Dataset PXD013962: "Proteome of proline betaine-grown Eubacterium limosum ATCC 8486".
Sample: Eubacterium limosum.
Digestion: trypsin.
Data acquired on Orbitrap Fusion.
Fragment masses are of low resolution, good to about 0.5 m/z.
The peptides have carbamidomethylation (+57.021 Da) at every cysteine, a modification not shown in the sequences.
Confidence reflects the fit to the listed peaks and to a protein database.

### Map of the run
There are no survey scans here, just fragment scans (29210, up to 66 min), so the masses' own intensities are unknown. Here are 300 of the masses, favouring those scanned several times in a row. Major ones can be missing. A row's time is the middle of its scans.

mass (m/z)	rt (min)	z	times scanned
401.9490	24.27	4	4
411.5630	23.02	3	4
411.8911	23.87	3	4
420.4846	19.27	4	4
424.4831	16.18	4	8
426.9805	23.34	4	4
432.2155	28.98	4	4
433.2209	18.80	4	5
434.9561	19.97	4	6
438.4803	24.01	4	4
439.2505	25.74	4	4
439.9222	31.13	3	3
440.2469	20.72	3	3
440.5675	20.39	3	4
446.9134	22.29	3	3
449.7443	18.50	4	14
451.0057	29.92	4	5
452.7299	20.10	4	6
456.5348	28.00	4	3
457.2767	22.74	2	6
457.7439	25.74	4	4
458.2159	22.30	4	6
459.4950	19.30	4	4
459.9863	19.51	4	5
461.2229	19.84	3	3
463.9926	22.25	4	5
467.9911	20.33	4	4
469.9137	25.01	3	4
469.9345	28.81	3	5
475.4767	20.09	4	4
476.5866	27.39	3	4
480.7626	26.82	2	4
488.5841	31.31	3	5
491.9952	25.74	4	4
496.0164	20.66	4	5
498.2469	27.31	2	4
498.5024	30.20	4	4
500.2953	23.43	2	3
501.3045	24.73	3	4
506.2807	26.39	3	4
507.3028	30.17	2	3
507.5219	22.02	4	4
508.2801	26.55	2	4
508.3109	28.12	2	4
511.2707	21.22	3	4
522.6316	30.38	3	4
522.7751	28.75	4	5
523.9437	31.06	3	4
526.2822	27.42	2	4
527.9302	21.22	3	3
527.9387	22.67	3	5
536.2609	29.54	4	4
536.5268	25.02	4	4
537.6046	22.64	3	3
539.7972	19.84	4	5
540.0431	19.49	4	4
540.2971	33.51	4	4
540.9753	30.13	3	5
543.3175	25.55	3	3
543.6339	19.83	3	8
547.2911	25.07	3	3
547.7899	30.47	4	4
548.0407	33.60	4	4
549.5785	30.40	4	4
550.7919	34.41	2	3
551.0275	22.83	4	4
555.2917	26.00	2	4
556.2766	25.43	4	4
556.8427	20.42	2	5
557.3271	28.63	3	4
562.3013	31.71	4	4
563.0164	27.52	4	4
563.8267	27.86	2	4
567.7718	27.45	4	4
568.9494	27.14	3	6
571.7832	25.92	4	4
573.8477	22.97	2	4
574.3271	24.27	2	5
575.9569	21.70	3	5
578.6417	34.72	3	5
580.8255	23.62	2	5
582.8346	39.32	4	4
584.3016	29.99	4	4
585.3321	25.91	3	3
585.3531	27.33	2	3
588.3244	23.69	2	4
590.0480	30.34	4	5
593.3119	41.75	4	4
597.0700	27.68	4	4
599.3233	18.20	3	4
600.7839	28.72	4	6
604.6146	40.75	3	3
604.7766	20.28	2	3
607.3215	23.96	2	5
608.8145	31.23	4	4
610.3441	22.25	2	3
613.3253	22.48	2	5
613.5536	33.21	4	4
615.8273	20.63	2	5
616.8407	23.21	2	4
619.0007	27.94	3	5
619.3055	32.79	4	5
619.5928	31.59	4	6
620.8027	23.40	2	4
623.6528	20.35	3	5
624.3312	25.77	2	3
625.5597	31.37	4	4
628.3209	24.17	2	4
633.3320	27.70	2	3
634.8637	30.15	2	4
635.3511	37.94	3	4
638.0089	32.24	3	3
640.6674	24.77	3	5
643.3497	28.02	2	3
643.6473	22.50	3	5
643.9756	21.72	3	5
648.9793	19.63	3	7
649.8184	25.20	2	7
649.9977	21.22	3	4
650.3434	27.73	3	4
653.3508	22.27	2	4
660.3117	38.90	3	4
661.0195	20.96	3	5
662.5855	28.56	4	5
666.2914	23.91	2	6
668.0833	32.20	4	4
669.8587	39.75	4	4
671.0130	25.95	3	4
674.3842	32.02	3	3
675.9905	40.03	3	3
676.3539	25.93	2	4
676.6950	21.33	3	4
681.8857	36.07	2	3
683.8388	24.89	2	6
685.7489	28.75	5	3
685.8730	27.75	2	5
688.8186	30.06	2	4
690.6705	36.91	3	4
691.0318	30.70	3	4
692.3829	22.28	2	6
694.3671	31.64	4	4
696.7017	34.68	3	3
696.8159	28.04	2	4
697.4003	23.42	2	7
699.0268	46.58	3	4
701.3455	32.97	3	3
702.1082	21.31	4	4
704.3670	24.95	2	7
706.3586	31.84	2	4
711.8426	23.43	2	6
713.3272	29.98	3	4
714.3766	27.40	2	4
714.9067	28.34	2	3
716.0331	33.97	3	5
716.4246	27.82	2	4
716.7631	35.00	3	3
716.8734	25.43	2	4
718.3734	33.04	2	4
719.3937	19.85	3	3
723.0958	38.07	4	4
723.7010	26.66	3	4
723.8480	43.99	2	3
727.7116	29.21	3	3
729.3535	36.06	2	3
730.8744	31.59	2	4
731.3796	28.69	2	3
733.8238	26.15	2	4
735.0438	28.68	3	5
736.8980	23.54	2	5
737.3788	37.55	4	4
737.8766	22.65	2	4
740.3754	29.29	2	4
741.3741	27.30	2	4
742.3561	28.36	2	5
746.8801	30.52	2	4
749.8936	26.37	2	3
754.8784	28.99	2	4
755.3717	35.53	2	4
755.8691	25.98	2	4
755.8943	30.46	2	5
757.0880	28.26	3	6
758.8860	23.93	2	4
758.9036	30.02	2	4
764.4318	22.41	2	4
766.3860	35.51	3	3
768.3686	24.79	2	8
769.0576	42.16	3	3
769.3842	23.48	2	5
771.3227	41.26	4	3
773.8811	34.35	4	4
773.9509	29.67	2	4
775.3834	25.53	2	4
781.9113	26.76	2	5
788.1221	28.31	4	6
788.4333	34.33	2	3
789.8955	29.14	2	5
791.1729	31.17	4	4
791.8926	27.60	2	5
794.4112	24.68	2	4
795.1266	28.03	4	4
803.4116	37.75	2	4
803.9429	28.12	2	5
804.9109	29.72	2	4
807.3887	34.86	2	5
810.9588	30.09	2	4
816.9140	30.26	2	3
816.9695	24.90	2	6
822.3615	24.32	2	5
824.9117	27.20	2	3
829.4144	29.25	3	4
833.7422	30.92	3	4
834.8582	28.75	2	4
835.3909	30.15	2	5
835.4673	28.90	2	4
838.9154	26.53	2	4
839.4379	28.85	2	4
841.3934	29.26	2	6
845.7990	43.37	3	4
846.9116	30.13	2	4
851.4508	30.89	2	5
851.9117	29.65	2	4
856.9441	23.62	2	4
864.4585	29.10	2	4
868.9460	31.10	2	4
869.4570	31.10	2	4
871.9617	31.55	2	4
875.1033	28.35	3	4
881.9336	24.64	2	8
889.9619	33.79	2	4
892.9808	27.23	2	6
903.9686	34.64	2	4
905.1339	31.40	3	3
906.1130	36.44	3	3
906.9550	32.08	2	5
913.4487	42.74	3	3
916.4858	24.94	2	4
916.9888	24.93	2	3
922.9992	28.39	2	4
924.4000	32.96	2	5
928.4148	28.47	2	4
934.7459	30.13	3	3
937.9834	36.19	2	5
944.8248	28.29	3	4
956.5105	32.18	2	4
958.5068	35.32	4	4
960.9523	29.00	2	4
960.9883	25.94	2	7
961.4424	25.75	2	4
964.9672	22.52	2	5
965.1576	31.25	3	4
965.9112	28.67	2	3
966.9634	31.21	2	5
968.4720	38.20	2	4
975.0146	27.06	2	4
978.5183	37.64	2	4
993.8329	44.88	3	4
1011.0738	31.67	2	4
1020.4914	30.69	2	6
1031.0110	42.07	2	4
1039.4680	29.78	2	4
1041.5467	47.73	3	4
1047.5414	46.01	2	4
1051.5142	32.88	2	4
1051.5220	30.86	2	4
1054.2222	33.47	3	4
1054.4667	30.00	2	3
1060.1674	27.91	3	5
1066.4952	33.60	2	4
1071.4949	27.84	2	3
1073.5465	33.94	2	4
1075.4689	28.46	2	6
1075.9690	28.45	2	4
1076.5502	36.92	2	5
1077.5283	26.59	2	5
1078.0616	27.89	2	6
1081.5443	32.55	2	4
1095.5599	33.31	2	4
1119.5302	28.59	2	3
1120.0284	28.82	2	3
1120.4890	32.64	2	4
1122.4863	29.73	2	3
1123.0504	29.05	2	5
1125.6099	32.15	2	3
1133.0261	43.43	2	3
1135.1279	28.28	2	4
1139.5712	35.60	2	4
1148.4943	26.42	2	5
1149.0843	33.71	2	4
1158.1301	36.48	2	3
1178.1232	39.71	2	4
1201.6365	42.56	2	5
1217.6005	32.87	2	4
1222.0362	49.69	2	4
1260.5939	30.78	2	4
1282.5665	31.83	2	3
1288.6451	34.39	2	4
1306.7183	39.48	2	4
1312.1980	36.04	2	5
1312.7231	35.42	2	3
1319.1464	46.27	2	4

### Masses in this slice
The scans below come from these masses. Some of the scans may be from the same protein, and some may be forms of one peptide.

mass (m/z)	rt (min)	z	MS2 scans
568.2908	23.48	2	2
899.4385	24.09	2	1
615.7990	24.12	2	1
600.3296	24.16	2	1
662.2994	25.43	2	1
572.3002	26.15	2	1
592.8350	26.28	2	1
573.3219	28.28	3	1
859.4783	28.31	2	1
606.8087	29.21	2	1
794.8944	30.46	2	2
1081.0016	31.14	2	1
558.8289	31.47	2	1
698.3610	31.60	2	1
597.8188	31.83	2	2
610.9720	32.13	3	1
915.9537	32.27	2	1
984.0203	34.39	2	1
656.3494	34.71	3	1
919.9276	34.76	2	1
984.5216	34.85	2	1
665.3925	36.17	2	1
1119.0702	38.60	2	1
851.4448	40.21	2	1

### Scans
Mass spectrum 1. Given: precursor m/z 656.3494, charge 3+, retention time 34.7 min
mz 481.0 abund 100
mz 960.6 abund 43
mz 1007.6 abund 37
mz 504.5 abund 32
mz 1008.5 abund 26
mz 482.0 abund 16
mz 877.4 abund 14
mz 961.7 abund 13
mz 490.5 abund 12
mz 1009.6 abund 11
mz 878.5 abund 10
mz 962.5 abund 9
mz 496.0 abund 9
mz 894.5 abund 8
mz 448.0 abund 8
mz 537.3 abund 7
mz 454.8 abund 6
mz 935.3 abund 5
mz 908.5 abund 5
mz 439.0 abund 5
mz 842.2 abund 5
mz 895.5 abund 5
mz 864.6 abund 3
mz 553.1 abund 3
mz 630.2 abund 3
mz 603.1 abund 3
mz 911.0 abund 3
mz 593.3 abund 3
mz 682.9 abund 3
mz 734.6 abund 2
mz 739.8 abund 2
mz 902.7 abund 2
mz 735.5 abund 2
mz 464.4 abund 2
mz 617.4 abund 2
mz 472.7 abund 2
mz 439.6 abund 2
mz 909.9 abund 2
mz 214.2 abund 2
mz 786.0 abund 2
Peak identities: y4 490.5; y6 734.6; y8 960.6; y8^2+ 481.0; y9^2+ 537.3; y10^2+ 603.1; y14^2+ 842.2; b2 214.2; b8 894.5; b8^2+ 448.0; b9 1007.6; b9^2+ 504.5; b10^2+ 553.1; b11^2+ 617.4; b12^2+ 682.9; b13^2+ 739.8; b16^2+ 911.0; y15^2+ or b8-NH3 877.4; b8 iso1 895.5; y8 iso1 961.7; b9 iso1 1008.5
Proposed sequence: VNALEHVMIPEMLETIK
Estimated probability: 99%

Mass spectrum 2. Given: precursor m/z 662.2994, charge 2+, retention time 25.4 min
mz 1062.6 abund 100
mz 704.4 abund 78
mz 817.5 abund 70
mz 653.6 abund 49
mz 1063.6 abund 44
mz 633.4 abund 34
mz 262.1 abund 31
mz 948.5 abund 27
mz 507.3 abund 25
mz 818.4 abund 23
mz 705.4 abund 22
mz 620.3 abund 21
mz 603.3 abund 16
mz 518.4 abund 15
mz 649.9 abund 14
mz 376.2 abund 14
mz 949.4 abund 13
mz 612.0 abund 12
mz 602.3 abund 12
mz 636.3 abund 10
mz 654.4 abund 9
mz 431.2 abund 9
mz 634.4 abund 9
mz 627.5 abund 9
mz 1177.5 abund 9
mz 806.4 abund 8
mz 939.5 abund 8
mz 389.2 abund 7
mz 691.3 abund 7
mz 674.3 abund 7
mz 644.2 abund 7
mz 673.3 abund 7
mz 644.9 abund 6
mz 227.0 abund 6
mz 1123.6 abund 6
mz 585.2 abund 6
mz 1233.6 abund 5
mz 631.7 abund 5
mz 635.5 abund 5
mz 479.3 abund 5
Peak identities: y3 389.2; y4 518.4; y5 633.4; y6 704.4; y7 817.5; y8 948.5; y9 1062.6; y10^2+ 612.0; b2 262.1; b3 376.2; b4 507.3; b5 620.3; b6 691.3; b7 806.4; b10 1177.5; b5-H2O 602.3; b5-NH3 603.3; b6-H2O 673.3; b6-NH3 674.3; a4 479.3; precursor-H2O^2+ 653.6; y5 iso1 634.4; y6 iso1 705.4; y7 iso1 818.4; y8 iso1 949.4; y9 iso1 1063.6
Proposed sequence: TCNMLADEIEK
Estimated probability: 99%

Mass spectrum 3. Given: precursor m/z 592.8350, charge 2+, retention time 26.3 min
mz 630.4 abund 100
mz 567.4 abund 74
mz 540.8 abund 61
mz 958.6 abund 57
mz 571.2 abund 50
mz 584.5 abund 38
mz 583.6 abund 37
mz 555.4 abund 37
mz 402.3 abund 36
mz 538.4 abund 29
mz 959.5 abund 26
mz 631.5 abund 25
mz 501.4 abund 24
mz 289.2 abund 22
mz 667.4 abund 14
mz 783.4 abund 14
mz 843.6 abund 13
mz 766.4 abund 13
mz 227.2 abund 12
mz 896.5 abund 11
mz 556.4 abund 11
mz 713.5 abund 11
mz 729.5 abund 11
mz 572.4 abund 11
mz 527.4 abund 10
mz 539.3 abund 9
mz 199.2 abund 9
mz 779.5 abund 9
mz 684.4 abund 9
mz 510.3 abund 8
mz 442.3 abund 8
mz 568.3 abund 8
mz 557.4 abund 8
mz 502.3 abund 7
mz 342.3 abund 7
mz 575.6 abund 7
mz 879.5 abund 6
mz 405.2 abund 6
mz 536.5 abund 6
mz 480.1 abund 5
Peak identities: y2 289.2; y3 402.3; y4 501.4; y5 630.4; y6 729.5; y7 843.6; y8 958.6; y8^2+ 480.1; y9^2+ 536.5; b2 227.2; b3 342.3; b5 555.4; b6 684.4; b7 783.4; b8 896.5; b5-NH3 538.4; b6-NH3 667.4; b7-NH3 766.4; b8-NH3 879.5; a2 199.2; y9-H2O^2+ or a5 527.4; precursor-H2O^2+ 583.6; y4 iso1 502.3; b5-NH3 iso1 539.3; b5 iso1 556.4; y5 iso1 631.5; y8 iso1 959.5
Proposed sequence: LLDNVEVINR
Estimated probability: 99%

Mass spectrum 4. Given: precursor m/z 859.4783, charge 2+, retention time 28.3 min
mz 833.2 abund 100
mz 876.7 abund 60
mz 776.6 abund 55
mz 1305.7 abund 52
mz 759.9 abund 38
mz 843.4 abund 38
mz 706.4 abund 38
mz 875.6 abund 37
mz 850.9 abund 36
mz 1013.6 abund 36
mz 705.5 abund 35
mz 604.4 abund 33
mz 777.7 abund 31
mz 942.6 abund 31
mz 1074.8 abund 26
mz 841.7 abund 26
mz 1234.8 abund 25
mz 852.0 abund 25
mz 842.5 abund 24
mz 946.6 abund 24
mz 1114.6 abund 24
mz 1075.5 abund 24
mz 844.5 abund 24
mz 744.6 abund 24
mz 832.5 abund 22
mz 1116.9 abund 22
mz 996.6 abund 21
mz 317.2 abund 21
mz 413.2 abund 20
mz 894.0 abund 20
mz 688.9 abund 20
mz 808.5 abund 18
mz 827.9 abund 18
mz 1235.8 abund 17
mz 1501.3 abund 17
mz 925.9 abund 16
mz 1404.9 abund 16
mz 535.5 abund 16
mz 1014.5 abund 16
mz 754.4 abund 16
Peak identities: y3 317.2; y6 604.4; y7 705.5; y8 776.6; y9 875.6; y10 946.6; y12 1074.8; y13 1234.8; y14 1305.7; y15 1404.9; b4 413.2; b9 843.4; b10 942.6; b11 1013.6; b12 1114.6; b8-H2O 754.4; a8 744.6; precursor-H2O^2+ 850.9; y8 iso1 777.7; b9 iso1 844.5; b11 iso1 1014.5; y13 iso1 1235.8
Proposed sequence: TVLVACGAAVATSTVVAK
Estimated probability: 99%

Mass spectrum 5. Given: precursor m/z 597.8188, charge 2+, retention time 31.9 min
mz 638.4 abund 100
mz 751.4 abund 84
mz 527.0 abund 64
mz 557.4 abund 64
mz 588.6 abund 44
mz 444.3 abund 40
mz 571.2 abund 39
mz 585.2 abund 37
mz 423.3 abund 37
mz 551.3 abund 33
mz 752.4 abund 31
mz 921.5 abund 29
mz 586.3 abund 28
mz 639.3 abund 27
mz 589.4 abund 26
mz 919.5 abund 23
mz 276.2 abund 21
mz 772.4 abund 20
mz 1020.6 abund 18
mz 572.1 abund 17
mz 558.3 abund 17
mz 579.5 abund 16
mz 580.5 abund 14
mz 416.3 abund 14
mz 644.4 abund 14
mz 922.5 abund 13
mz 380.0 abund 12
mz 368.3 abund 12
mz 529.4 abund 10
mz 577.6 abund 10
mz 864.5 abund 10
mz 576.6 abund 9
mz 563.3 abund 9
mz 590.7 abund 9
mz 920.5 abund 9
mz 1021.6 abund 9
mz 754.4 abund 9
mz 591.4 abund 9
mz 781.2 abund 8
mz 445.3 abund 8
Peak identities: y2 276.2; y3 423.3; y4 551.3; y5 638.4; y6 751.4; y7 864.5; y8 921.5; y9^2+ 527.0; b5 444.3; b6 557.4; b7 644.4; b8 772.4; b9 919.5; b10 1020.6; b8-H2O 754.4; a5 416.3; a6 529.4; precursor-H2O^2+ 588.6; b5 iso1 445.3; b6 iso1 558.3; y5 iso1 639.3; y6 iso1 752.4; b9 iso1 920.5; y8 iso1 922.5; b10 iso1 1021.6
Proposed sequence: AAMGLLSQFTR
Estimated probability: 99%

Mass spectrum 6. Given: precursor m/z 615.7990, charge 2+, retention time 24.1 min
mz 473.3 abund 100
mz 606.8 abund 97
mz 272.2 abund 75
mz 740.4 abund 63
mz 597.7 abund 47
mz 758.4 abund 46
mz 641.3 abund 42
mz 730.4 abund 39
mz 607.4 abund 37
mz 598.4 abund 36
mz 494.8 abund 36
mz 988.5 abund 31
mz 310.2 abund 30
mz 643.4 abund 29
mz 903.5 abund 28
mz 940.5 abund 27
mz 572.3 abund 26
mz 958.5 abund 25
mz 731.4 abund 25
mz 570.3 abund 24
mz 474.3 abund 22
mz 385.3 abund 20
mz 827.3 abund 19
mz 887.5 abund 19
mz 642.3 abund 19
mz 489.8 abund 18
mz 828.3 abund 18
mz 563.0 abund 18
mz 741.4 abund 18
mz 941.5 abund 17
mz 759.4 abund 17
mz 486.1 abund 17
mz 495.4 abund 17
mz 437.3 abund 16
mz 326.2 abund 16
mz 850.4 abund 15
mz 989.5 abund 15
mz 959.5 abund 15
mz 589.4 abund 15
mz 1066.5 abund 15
Peak identities: y2 310.2; y4 572.3; y5 643.4; y6 758.4; y7 887.5; y8 988.5; y8^2+ 494.8; b3-H2O 326.2; b5-H2O 570.3; b6-H2O 641.3; b7-H2O 740.4; b8-H2O 903.5; b9-H2O 1066.5; y3 or b4 473.3; precursor-H2O^2+ 606.8; b6-H2O iso1 642.3; y6 iso1 759.4; y8 iso1 989.5
Proposed sequence: ELTEDAVYYK
Estimated probability: 99%

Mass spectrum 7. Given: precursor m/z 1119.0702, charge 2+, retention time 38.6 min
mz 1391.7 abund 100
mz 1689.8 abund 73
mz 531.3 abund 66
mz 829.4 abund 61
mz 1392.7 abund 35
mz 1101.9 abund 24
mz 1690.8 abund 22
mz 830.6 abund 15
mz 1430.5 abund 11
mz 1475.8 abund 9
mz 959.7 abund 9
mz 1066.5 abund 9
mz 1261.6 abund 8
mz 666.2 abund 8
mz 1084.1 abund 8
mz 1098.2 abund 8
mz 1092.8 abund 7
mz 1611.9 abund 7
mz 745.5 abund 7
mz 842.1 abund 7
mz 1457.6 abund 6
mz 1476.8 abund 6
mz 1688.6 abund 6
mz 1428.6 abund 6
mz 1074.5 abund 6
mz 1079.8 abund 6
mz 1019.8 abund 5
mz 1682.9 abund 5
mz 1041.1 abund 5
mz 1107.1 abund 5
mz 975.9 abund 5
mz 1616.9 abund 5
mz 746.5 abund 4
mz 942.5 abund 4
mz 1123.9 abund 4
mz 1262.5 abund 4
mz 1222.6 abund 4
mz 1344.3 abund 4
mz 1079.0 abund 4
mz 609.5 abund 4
Peak identities: no assignments
Proposed sequence: no reliable match

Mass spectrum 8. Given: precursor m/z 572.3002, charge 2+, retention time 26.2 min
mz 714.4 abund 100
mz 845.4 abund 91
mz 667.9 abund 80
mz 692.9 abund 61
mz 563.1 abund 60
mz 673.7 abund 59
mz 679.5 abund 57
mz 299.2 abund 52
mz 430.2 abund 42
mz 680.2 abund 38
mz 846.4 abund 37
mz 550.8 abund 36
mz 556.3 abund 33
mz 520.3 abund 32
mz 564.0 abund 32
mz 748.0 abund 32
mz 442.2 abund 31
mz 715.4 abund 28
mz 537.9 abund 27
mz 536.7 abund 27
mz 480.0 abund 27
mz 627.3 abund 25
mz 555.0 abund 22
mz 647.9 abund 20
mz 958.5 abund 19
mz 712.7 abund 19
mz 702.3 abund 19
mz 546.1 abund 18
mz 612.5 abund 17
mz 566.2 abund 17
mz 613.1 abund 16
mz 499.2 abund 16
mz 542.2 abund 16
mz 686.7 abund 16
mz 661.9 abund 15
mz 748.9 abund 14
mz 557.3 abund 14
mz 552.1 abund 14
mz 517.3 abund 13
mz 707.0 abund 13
Peak identities: y4 442.2; y5 556.3; y6 627.3; y7 714.4; y8 845.4; y9 958.5; y9^2+ 480.0; b3 299.2; b4 430.2; b5 517.3; b7 702.3; b5-H2O 499.2; precursor-H2O^2+ 563.1; y5 iso1 557.3; y7 iso1 715.4; y8 iso1 846.4
Proposed sequence: NALMSANPLGR
Estimated probability: 99%

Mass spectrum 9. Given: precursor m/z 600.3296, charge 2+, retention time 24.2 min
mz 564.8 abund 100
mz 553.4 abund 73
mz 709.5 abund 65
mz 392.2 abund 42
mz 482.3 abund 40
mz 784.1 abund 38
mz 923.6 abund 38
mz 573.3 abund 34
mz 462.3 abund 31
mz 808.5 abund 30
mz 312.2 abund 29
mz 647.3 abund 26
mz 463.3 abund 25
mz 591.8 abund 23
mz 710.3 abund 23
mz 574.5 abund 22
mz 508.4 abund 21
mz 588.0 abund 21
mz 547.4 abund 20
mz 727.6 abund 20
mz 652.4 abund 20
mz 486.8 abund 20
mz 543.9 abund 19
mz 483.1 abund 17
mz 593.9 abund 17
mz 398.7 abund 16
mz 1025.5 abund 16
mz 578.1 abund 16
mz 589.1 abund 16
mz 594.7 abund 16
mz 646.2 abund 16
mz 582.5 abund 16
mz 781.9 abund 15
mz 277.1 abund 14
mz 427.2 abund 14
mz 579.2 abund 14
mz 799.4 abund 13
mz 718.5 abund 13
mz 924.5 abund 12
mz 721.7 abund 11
Peak identities: y2 312.2; y4 482.3; y5 553.4; y6 652.4; y7 709.5; y8 808.5; y9 923.6; y9^2+ 462.3; y10^2+ 543.9; b3 392.2; b6 647.3; b7 718.5; b10 1025.5; b2 or y5^2+ 277.1; y4 iso1 483.1; y7 iso1 710.3; y9 iso1 924.5
Proposed sequence: LYDVGVAGIHR
Estimated probability: 95%

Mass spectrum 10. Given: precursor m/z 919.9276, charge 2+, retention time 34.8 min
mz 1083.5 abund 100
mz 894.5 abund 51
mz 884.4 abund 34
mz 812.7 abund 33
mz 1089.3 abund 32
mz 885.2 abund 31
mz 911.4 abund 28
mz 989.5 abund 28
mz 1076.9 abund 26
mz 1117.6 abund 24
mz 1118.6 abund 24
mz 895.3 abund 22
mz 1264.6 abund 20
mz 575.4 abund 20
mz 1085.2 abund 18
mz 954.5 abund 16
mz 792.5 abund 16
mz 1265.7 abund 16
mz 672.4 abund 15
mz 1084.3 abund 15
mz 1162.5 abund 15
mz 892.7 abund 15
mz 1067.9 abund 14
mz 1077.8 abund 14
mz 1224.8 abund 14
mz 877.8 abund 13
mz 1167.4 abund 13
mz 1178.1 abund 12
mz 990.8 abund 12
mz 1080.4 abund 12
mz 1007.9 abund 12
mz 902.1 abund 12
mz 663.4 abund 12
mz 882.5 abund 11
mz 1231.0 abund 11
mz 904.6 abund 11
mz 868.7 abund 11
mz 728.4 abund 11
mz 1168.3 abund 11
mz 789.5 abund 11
Peak identities: y6 672.4; y9 989.5; y11 1117.6; b10 1080.4; b11 1167.4; y5 or b5 575.4; y12 or b12 1264.6; b11 iso1 1168.3
Proposed sequence: DFAQIFGADDSPEGLEK
Estimated probability: 90%

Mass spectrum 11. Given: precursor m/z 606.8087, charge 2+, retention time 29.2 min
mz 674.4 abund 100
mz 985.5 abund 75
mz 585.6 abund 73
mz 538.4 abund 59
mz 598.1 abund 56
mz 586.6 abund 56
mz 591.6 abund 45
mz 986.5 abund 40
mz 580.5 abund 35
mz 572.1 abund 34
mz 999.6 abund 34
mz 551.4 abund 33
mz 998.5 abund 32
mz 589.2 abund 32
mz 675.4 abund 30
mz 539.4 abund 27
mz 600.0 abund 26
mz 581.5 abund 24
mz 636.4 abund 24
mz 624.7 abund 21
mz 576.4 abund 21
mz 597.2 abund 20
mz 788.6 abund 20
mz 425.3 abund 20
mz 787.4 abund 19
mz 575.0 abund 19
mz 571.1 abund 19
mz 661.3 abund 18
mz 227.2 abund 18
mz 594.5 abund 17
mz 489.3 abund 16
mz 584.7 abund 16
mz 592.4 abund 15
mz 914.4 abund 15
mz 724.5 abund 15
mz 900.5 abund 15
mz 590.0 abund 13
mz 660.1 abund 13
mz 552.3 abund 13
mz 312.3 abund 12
Peak identities: y5 489.3; y6 636.4; y8 914.4; y9 985.5; b2 227.2; b5 576.4; precursor-H2O^2+ 597.2; y9 iso1 986.5
Proposed sequence: IIADYFADAGR via the M+1 peak
Estimated probability: 60%

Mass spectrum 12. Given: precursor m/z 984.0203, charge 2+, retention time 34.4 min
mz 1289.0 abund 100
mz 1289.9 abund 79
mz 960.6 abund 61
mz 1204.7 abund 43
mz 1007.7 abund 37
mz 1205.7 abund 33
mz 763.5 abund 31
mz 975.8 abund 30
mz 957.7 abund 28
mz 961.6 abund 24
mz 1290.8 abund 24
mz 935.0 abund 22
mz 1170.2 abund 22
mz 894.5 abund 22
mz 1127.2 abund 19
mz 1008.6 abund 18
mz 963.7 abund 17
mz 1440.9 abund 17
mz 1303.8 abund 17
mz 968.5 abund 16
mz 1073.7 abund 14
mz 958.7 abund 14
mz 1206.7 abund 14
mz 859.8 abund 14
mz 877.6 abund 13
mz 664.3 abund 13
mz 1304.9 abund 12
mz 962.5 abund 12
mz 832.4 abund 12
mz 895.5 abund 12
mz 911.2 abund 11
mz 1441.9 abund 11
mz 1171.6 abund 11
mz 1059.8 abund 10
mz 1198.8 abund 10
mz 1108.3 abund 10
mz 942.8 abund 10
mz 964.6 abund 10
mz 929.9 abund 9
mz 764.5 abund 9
The same neutral mass as scan 1, in a different charge state and at about the same time. The peaks in common include scan 1's b8, b9, b16^2+ and y8.
Peak identities: y8 960.6; y9 1073.7; y10 1204.7; y11 1303.8; y12 1440.9; b6 664.3; b7 763.5; b8 894.5; b9 1007.7; b16^2+ 911.2; y15^2+ or b8-NH3 877.6; b7 iso1 764.5; b8 iso1 895.5; y8 iso1 961.6; b9 iso1 1008.6; y10 iso1 1205.7; y11 iso1 1304.9; y12 iso1 1441.9
Proposed sequence: VNALEHVMIPEMLETIK
Estimated probability: 90%

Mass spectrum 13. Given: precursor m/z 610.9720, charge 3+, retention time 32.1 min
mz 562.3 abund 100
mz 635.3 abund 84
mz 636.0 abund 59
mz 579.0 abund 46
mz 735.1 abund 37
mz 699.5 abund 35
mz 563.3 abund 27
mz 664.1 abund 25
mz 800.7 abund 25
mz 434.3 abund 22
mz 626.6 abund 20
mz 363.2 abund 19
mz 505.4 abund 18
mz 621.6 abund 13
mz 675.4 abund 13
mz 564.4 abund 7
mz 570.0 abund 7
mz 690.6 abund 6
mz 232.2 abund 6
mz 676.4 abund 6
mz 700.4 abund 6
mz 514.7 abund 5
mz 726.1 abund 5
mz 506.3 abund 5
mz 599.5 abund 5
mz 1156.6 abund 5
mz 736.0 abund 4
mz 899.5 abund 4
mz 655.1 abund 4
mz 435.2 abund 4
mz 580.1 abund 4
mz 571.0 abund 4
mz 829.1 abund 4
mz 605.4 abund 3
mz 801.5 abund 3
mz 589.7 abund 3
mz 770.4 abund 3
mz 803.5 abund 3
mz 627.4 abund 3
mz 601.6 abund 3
Peak identities: y2 232.2; y3 363.2; y4 434.3; y5 505.4; y6 562.3; y7 675.4; y8 803.5; b6 770.4; b7 899.5; b9 1156.6; b9^2+ 579.0; b10^2+ 635.3; b11^2+ 664.1; b12^2+ 699.5; b13^2+ 735.1; b14^2+ 800.7; b15^2+ 829.1; b10-H2O^2+ 626.6; b11-H2O^2+ 655.1; b12-H2O^2+ 690.6; b13-H2O^2+ 726.1; y4 iso1 435.2; y5 iso1 506.3; y6 iso1 563.3; y7 iso1 676.4
Proposed sequence: ELREEIEEQLGAAMGR
Estimated probability: 99%

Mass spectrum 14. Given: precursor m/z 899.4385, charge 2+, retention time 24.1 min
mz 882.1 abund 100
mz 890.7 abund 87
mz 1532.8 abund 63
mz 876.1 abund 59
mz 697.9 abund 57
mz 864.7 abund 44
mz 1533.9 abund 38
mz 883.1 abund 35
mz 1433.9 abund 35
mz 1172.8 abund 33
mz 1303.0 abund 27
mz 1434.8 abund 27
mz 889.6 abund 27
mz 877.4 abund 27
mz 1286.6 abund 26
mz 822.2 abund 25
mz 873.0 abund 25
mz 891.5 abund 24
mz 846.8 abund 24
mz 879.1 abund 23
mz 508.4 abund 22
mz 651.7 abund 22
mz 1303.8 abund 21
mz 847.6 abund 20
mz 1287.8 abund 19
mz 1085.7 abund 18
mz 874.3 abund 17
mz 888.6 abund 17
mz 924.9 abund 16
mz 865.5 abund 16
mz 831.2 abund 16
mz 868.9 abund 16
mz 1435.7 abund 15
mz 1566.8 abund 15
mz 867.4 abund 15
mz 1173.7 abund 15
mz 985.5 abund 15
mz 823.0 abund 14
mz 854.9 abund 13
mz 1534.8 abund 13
Peak identities: y4 508.4; y9 1085.7; y10 1172.8; y11 1286.6; y12 1433.9; y13 1532.8; y14^2+ 831.2; b13 1566.8; y14-H2O^2+ 822.2; precursor-H2O^2+ 890.7; y10 iso1 1173.7; y11 iso1 1287.8; y12 iso1 1434.8; y13 iso1 1533.9
Proposed sequence: HQVFNSTGQYQYLGR
Estimated probability: 99%

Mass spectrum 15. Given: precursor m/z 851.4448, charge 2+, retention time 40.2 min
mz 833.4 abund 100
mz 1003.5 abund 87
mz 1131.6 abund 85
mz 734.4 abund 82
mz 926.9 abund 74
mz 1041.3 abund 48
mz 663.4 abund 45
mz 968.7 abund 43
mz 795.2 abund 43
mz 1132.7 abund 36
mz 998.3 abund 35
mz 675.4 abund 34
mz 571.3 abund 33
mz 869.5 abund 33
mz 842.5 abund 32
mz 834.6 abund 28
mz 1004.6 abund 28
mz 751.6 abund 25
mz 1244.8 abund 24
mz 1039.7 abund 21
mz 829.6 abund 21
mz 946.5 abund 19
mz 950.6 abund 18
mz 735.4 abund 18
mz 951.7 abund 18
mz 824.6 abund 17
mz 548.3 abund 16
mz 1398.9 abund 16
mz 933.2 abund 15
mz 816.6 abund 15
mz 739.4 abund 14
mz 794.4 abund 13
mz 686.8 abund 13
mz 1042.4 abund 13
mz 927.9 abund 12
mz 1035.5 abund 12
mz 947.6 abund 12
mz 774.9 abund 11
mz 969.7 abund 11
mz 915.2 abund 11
Peak identities: y4 548.3; y5 663.4; y6 734.4; y7 833.4; y8 946.5; y9 1003.5; y10 1131.6; y11 1244.8; y12^2+ 686.8; y13^2+ 751.6; b5 571.3; b8 869.5; b9 968.7; b10 1039.7; b13 1398.9; b7-NH3 739.4; b9-H2O 950.6; precursor-H2O^2+ 842.5; y6 iso1 735.4; y7 iso1 834.6; y8 iso1 947.6; b9 iso1 969.7; y9 iso1 1004.6; y10 iso1 1132.7
Proposed sequence: SLEQIQGIVADMLER
Estimated probability: 99%

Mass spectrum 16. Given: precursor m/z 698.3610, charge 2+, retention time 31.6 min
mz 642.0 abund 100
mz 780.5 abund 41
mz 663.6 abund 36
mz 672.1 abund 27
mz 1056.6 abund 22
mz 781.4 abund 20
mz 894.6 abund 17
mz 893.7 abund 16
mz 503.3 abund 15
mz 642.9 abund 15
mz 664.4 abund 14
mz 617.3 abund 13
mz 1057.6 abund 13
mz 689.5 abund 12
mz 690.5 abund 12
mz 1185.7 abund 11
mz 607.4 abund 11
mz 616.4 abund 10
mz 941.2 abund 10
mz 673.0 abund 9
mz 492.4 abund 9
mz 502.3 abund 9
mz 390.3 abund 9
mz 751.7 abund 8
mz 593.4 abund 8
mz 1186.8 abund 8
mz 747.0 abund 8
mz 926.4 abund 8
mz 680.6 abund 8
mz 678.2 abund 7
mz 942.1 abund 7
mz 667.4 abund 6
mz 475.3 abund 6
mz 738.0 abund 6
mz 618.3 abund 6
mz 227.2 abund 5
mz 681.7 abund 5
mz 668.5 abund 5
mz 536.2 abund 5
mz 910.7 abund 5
Peak identities: y4 502.3; y5 617.3; y6 780.5; y7 893.7; y8 1056.6; y9 1185.7; y9^2+ 593.4; y10^2+ 642.0; b4 503.3; b5 616.4; b7 894.6; a4 475.3; precursor-H2O^2+ 689.5; y5 iso1 618.3; y6 iso1 781.4; y8 iso1 1057.6; y9 iso1 1186.8
Proposed sequence: IPEYLYDDIVR
Estimated probability: 99%

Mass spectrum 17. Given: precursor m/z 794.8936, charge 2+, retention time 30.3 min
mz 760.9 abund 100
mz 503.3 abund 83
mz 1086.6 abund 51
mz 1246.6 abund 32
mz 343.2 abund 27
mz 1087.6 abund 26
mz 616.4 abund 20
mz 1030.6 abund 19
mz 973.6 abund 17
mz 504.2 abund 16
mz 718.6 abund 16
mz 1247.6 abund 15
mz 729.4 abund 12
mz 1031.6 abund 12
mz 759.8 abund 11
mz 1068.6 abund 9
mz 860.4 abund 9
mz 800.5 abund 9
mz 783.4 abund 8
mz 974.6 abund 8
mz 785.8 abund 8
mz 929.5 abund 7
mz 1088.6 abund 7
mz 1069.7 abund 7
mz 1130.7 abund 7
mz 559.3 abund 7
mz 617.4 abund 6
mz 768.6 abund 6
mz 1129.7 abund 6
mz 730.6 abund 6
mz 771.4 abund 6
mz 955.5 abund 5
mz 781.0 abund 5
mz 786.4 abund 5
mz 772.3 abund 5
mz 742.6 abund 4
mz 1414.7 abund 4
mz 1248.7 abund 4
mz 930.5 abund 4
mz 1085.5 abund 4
Peak identities: y3 343.2; y4 503.3; y5 616.4; y6 729.4; y7 800.5; y8 929.5; y9 1030.6; y10 1129.7; b6 559.3; b9 860.4; b10 973.6; b11 1086.6; b12 1246.6; b14 1414.7; y7-NH3 783.4; b8-H2O 771.4; b10-H2O 955.5; b11-H2O 1068.6; y4 iso1 504.2; y5 iso1 617.4; y6 iso1 730.6; y8 iso1 930.5; b10 iso1 974.6; y9 iso1 1031.6; b11-H2O iso1 1069.7; b11 iso1 1087.6; b12 iso1 1247.6
Proposed sequence: MGEAAVTEALLCPAR
Estimated probability: 99%

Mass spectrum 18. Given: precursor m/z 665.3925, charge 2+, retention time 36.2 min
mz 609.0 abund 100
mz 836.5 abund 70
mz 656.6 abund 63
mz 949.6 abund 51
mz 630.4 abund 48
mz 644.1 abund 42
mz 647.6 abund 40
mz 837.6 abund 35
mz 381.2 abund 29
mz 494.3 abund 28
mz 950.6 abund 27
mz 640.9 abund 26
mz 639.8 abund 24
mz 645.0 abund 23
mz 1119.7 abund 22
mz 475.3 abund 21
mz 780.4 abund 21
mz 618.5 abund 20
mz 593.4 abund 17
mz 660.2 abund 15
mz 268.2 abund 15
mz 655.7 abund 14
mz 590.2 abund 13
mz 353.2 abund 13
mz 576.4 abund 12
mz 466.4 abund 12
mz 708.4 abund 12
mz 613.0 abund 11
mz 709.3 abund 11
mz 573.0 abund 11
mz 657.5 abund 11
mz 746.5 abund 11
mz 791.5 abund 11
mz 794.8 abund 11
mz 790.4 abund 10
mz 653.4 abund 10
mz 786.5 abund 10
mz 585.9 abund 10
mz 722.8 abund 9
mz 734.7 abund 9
Peak identities: y5 593.4; y6 708.4; y8 836.5; y9^2+ 475.3; y11 1119.7; y12^2+ 609.0; b3 268.2; y5-NH3 576.4; a4 353.2; a5 466.4; y3 or b4 381.2; y4 or b5 494.3; y9 or b10 949.6; precursor-H2O^2+ 656.6; y8 iso1 837.6
Proposed sequence: LPGLLGADVLSFK
Estimated probability: 99%

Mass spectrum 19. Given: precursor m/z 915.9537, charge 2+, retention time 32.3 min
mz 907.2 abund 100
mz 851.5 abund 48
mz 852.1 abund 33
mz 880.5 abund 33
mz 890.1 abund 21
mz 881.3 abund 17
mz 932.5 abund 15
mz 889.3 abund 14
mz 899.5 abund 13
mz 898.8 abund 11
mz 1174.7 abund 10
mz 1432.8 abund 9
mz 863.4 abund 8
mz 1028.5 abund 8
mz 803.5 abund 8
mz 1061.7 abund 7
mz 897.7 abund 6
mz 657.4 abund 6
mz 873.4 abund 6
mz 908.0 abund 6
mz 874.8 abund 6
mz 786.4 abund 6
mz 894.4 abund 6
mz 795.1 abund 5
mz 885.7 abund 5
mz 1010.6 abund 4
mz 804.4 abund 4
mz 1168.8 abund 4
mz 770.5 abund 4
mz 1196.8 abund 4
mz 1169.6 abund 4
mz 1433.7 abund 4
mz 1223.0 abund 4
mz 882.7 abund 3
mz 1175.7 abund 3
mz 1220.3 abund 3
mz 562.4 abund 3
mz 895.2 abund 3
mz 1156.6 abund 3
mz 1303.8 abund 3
The same neutral mass as scan 13, at another charge and at about the same time. Shared peaks include that scan's b6, b7, b9, y6 and y8.
Peak identities: y6 562.4; y8 803.5; y9 932.5; y10 1061.7; y11 1174.7; y12 1303.8; y13 1432.8; y14^2+ 795.1; y15^2+ 851.5; b6 770.5; b7 899.5; b8 1028.5; b9 1156.6; b8-H2O 1010.6; precursor-H2O^2+ 907.2; y8 iso1 804.4; y11 iso1 1175.7; y13 iso1 1433.7
Proposed sequence: ELREEIEEQLGAAMGR
Estimated probability: 99%

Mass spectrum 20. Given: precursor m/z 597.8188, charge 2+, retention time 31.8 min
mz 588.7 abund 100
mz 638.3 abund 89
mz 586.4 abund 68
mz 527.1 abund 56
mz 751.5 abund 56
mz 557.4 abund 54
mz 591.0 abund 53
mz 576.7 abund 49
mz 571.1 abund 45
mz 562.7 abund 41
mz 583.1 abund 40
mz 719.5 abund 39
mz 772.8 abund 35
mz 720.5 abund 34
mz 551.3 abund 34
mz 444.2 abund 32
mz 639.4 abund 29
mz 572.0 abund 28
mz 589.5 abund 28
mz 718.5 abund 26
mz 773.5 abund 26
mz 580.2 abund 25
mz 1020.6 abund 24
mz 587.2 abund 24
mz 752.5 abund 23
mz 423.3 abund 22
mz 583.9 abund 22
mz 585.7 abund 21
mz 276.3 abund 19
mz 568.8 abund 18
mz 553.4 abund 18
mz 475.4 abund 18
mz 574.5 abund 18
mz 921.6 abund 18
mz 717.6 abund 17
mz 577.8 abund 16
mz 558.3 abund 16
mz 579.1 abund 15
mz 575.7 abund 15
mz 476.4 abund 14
Same precursor as scan 5 and at about the same time. Shared peaks include that scan's b10, y2, y3, y4, y5, y6, y8 and y9^2+.
Peak identities: y2 276.3; y3 423.3; y4 551.3; y5 638.3; y6 751.5; y8 921.6; y9^2+ 527.1; b5 444.2; b6 557.4; b10 1020.6; y10-H2O^2+ 553.4; precursor-H2O^2+ 588.7; b6 iso1 558.3; y5 iso1 639.4; y6 iso1 752.5
Proposed sequence: AAMGLLSQFTR
Estimated probability: 99%

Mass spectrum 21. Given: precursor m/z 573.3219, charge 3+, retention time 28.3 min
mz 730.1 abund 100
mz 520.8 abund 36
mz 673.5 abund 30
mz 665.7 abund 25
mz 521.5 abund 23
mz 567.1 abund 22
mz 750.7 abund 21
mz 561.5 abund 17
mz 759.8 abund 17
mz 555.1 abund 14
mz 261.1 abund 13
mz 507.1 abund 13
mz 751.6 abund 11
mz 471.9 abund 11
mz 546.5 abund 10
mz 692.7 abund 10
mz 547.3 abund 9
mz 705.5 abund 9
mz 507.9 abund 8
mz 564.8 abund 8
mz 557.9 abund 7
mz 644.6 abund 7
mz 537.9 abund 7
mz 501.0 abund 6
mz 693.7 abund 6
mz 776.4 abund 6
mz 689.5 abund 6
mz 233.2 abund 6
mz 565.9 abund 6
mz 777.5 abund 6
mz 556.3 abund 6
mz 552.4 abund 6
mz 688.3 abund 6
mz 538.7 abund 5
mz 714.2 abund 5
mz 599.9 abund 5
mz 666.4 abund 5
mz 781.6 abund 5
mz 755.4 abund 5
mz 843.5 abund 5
Same neutral mass as scan 4, at another charge and at about the same time. Shared peaks include scan 4's b9, y7 and y8.
Peak identities: y7 705.5; y8 776.4; y12^2+ 537.9; y16^2+ 759.8; b9 843.5; b10^2+ 471.9; b11^2+ 507.1; b12^2+ 557.9
Proposed sequence: TVLVACGAAVATSTVVAK
Estimated probability: 90%

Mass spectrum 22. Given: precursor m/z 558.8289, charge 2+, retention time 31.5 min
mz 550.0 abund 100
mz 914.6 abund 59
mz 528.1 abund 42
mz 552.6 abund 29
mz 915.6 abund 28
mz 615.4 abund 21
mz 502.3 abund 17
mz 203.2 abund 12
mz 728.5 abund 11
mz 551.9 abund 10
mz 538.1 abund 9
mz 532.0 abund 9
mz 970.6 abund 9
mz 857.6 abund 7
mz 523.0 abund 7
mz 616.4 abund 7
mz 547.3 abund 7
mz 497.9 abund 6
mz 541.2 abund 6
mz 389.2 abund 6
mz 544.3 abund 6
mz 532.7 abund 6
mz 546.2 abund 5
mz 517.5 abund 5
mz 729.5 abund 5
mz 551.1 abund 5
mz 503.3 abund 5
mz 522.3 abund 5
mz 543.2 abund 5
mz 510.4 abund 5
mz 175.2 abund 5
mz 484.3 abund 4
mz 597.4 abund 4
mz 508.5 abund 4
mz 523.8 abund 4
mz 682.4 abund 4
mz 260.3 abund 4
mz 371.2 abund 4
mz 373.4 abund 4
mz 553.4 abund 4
Peak identities: y3 373.4; y6 728.5; y8 914.6; y9^2+ 508.5; b2 203.2; b4 389.2; b9 970.6; b4-H2O 371.2; a2 175.2; y4 or b5 502.3; b6 or y5 615.4; precursor-H2O^2+ 550.0; y6 iso1 729.5; y8 iso1 915.6
Proposed sequence: TTGELLEILK
Estimated probability: 99%

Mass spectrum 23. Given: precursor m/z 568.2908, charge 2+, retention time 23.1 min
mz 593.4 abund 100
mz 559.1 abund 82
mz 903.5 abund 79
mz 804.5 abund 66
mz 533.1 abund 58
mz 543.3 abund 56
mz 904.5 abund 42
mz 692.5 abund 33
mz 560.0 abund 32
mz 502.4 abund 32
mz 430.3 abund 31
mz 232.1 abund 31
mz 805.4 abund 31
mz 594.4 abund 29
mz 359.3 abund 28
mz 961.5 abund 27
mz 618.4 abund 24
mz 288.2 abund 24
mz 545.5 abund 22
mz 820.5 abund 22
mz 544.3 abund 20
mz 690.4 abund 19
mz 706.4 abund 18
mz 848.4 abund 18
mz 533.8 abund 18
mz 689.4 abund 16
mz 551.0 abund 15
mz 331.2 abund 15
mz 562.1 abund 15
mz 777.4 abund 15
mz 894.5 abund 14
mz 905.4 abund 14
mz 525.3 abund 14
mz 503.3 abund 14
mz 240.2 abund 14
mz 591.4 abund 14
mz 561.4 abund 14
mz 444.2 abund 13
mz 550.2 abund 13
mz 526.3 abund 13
Peak identities: y2 288.2; y3 359.3; y4 430.3; y5 593.4; y6 692.5; y7 820.5; y9^2+ 533.1; b4 444.2; b5 543.3; b6 706.4; b7 777.4; b8 848.4; b9 961.5; b5-H2O 525.3; b6-NH3 689.4; precursor-H2O^2+ 559.1; b5 iso1 544.3; y5 iso1 594.4
Proposed sequence: ADEQVYAAIR
Estimated probability: 99%

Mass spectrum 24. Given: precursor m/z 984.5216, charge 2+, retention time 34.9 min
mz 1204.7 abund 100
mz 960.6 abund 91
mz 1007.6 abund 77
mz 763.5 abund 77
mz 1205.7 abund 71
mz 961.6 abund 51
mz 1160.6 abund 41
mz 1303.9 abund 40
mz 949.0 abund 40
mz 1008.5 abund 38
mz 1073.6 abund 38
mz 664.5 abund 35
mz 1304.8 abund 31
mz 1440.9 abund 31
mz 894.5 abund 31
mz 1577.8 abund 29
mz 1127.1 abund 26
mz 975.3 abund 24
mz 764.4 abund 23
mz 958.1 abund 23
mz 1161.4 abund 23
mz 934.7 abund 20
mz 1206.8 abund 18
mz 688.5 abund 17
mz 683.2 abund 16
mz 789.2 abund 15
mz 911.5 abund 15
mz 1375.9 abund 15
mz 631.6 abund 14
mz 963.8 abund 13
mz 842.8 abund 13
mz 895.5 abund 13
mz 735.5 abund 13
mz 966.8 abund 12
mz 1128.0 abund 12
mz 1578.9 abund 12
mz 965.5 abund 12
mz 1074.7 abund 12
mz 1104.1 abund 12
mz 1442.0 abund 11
Peak identities: y8 960.6; y9 1073.6; y10 1204.7; y11 1303.9; y12 1440.9; y16^2+ 934.7; b6 664.5; b7 763.5; b8 894.5; b9 1007.6; b12^2+ 683.2; a7 735.5; precursor-H2O^2+ 975.3; b7 iso1 764.4; b8 iso1 895.5; y8 iso1 961.6; b9 iso1 1008.5; y9 iso1 1074.7; y10 iso1 1205.7; y11 iso1 1304.8; y12 iso1 1442.0
Proposed sequence: VNALEHVMIPEMLETIK via the M+1 peak
Estimated probability: 99%

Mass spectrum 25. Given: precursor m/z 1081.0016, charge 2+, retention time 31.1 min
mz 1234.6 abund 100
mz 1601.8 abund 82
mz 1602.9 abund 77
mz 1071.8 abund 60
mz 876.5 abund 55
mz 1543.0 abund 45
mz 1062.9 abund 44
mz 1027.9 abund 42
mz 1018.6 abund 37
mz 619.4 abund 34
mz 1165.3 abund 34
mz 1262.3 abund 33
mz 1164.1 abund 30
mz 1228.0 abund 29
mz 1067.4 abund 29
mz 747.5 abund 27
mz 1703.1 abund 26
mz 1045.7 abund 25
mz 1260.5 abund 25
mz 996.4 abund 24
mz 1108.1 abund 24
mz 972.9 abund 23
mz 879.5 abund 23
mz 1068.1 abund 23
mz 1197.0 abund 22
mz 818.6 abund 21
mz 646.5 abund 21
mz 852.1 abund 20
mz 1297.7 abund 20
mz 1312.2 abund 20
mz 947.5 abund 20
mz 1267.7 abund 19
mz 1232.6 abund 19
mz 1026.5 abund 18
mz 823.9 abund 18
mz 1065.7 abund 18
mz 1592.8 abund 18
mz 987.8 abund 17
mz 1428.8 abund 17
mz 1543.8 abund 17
Peak identities: y6 646.5; y7 747.5; y8 876.5; y9 947.5; y10 1018.6; y15 1601.8; y16^2+ 852.1; b12-NH3 1267.7; precursor-H2O^2+ 1071.8; y15 iso1 1602.9
Proposed sequence: QSEITPEDLEAAETEVGEGR via the M+1 peak
Estimated probability: 90%

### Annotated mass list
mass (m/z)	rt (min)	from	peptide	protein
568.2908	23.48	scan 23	ADEQVYAAIR	1-(5-phosphoribosyl)-5-amino-4-imidazole-carboxylate carboxylase (A0AAC9W3G5)
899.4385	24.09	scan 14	HQVFNSTGQYQYLGR	UvrD-like helicase C-terminal domain-containing protein (A0AAC9QV13)
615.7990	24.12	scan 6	ELTEDAVYYK	1-(5-phosphoribosyl)-5-amino-4-imidazole-carboxylate carboxylase (A0AAC9W3G5)
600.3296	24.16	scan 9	LYDVGVAGIHR	1-(5-phosphoribosyl)-5-amino-4-imidazole-carboxylate carboxylase (A0AAC9W3G5)
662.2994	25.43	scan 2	TCNMLADEIEK	atpD
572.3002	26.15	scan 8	NALMSANPLGR	ruvA
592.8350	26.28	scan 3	LLDNVEVINR	1-(5-phosphoribosyl)-5-amino-4-imidazole-carboxylate carboxylase (A0AAC9W3G5)
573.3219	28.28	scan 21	TVLVACGAAVATSTVVAK	PTS sugar transporter subunit IIB (A0ABT5UTT2)
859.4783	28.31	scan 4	TVLVACGAAVATSTVVAK	PTS sugar transporter subunit IIB (A0ABT5UTT2)
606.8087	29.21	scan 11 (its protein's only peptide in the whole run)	IIADYFADAGR via the M+1 peak (uncertain)	Carboxylic ester hydrolase (A0AAC9QVR9), if the peptide is right (rests on one peptide)
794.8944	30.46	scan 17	MGEAAVTEALLCPAR	atpD
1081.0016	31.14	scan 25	QSEITPEDLEAAETEVGEGR via the M+1 peak	UvrD-like helicase C-terminal domain-containing protein (A0AAC9QV13)
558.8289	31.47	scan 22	TTGELLEILK	PTS sugar transporter subunit IIB (A0ABT5UTT2)
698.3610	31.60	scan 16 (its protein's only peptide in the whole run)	IPEYLYDDIVR	Uncharacterized protein (A0AAC9QWE1) (rests on one peptide)
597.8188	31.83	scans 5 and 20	AAMGLLSQFTR	ruvA
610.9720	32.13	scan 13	ELREEIEEQLGAAMGR	atpD
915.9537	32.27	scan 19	ELREEIEEQLGAAMGR	atpD
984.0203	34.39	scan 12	VNALEHVMIPEMLETIK	atpD
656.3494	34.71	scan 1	VNALEHVMIPEMLETIK	atpD
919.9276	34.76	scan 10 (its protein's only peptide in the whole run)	DFAQIFGADDSPEGLEK	Carboxylic ester hydrolase (A0AAC9QVR9) (rests on one peptide)
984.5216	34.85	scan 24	VNALEHVMIPEMLETIK via the M+1 peak	atpD
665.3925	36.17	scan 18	LPGLLGADVLSFK	UvrD-like helicase C-terminal domain-containing protein (A0AAC9QV13)
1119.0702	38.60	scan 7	unlabelled	-
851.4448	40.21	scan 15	SLEQIQGIVADMLER	1-(5-phosphoribosyl)-5-amino-4-imidazole-carboxylate carboxylase (A0AAC9W3G5)

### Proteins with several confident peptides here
- Scans 1, 2, 12, 13, 17, 19 and 24: 4 peptides of V-type ATP synthase subunit D (atpD, A0AAC9QX93). These scans cover residues 49-64, 72-86, 150-160 and 165-181 of its 211 residues.
- Scans 3, 6, 9, 15 and 23: 5 peptides of 1-(5-phosphoribosyl)-5-amino-4-imidazole-carboxylate carboxylase (B2M23_11060, A0AAC9W3G5). These scans cover residues 60-74, 84-103 and 152-172 of its 249 residues.
- Scans 4, 21 and 22: 2 peptides of PTS sugar transporter subunit IIB (PTZ04_19100, A0ABT5UTT2). These scans cover residues 3-20 and 84-93 of its 94 residues.
- Scans 5, 8 and 20: 2 peptides of Holliday junction branch migration complex subunit RuvA (ruvA, A0ABT5UKV2). These scans cover residues 85-95 and 193-203 of its 203 residues.
- Scans 14, 18 and 25: 3 peptides of UvrD-like helicase C-terminal domain-containing protein (B2M23_11850, A0AAC9QV13). These scans cover residues 58-70, 133-152 and 848-862 of its 1123 residues.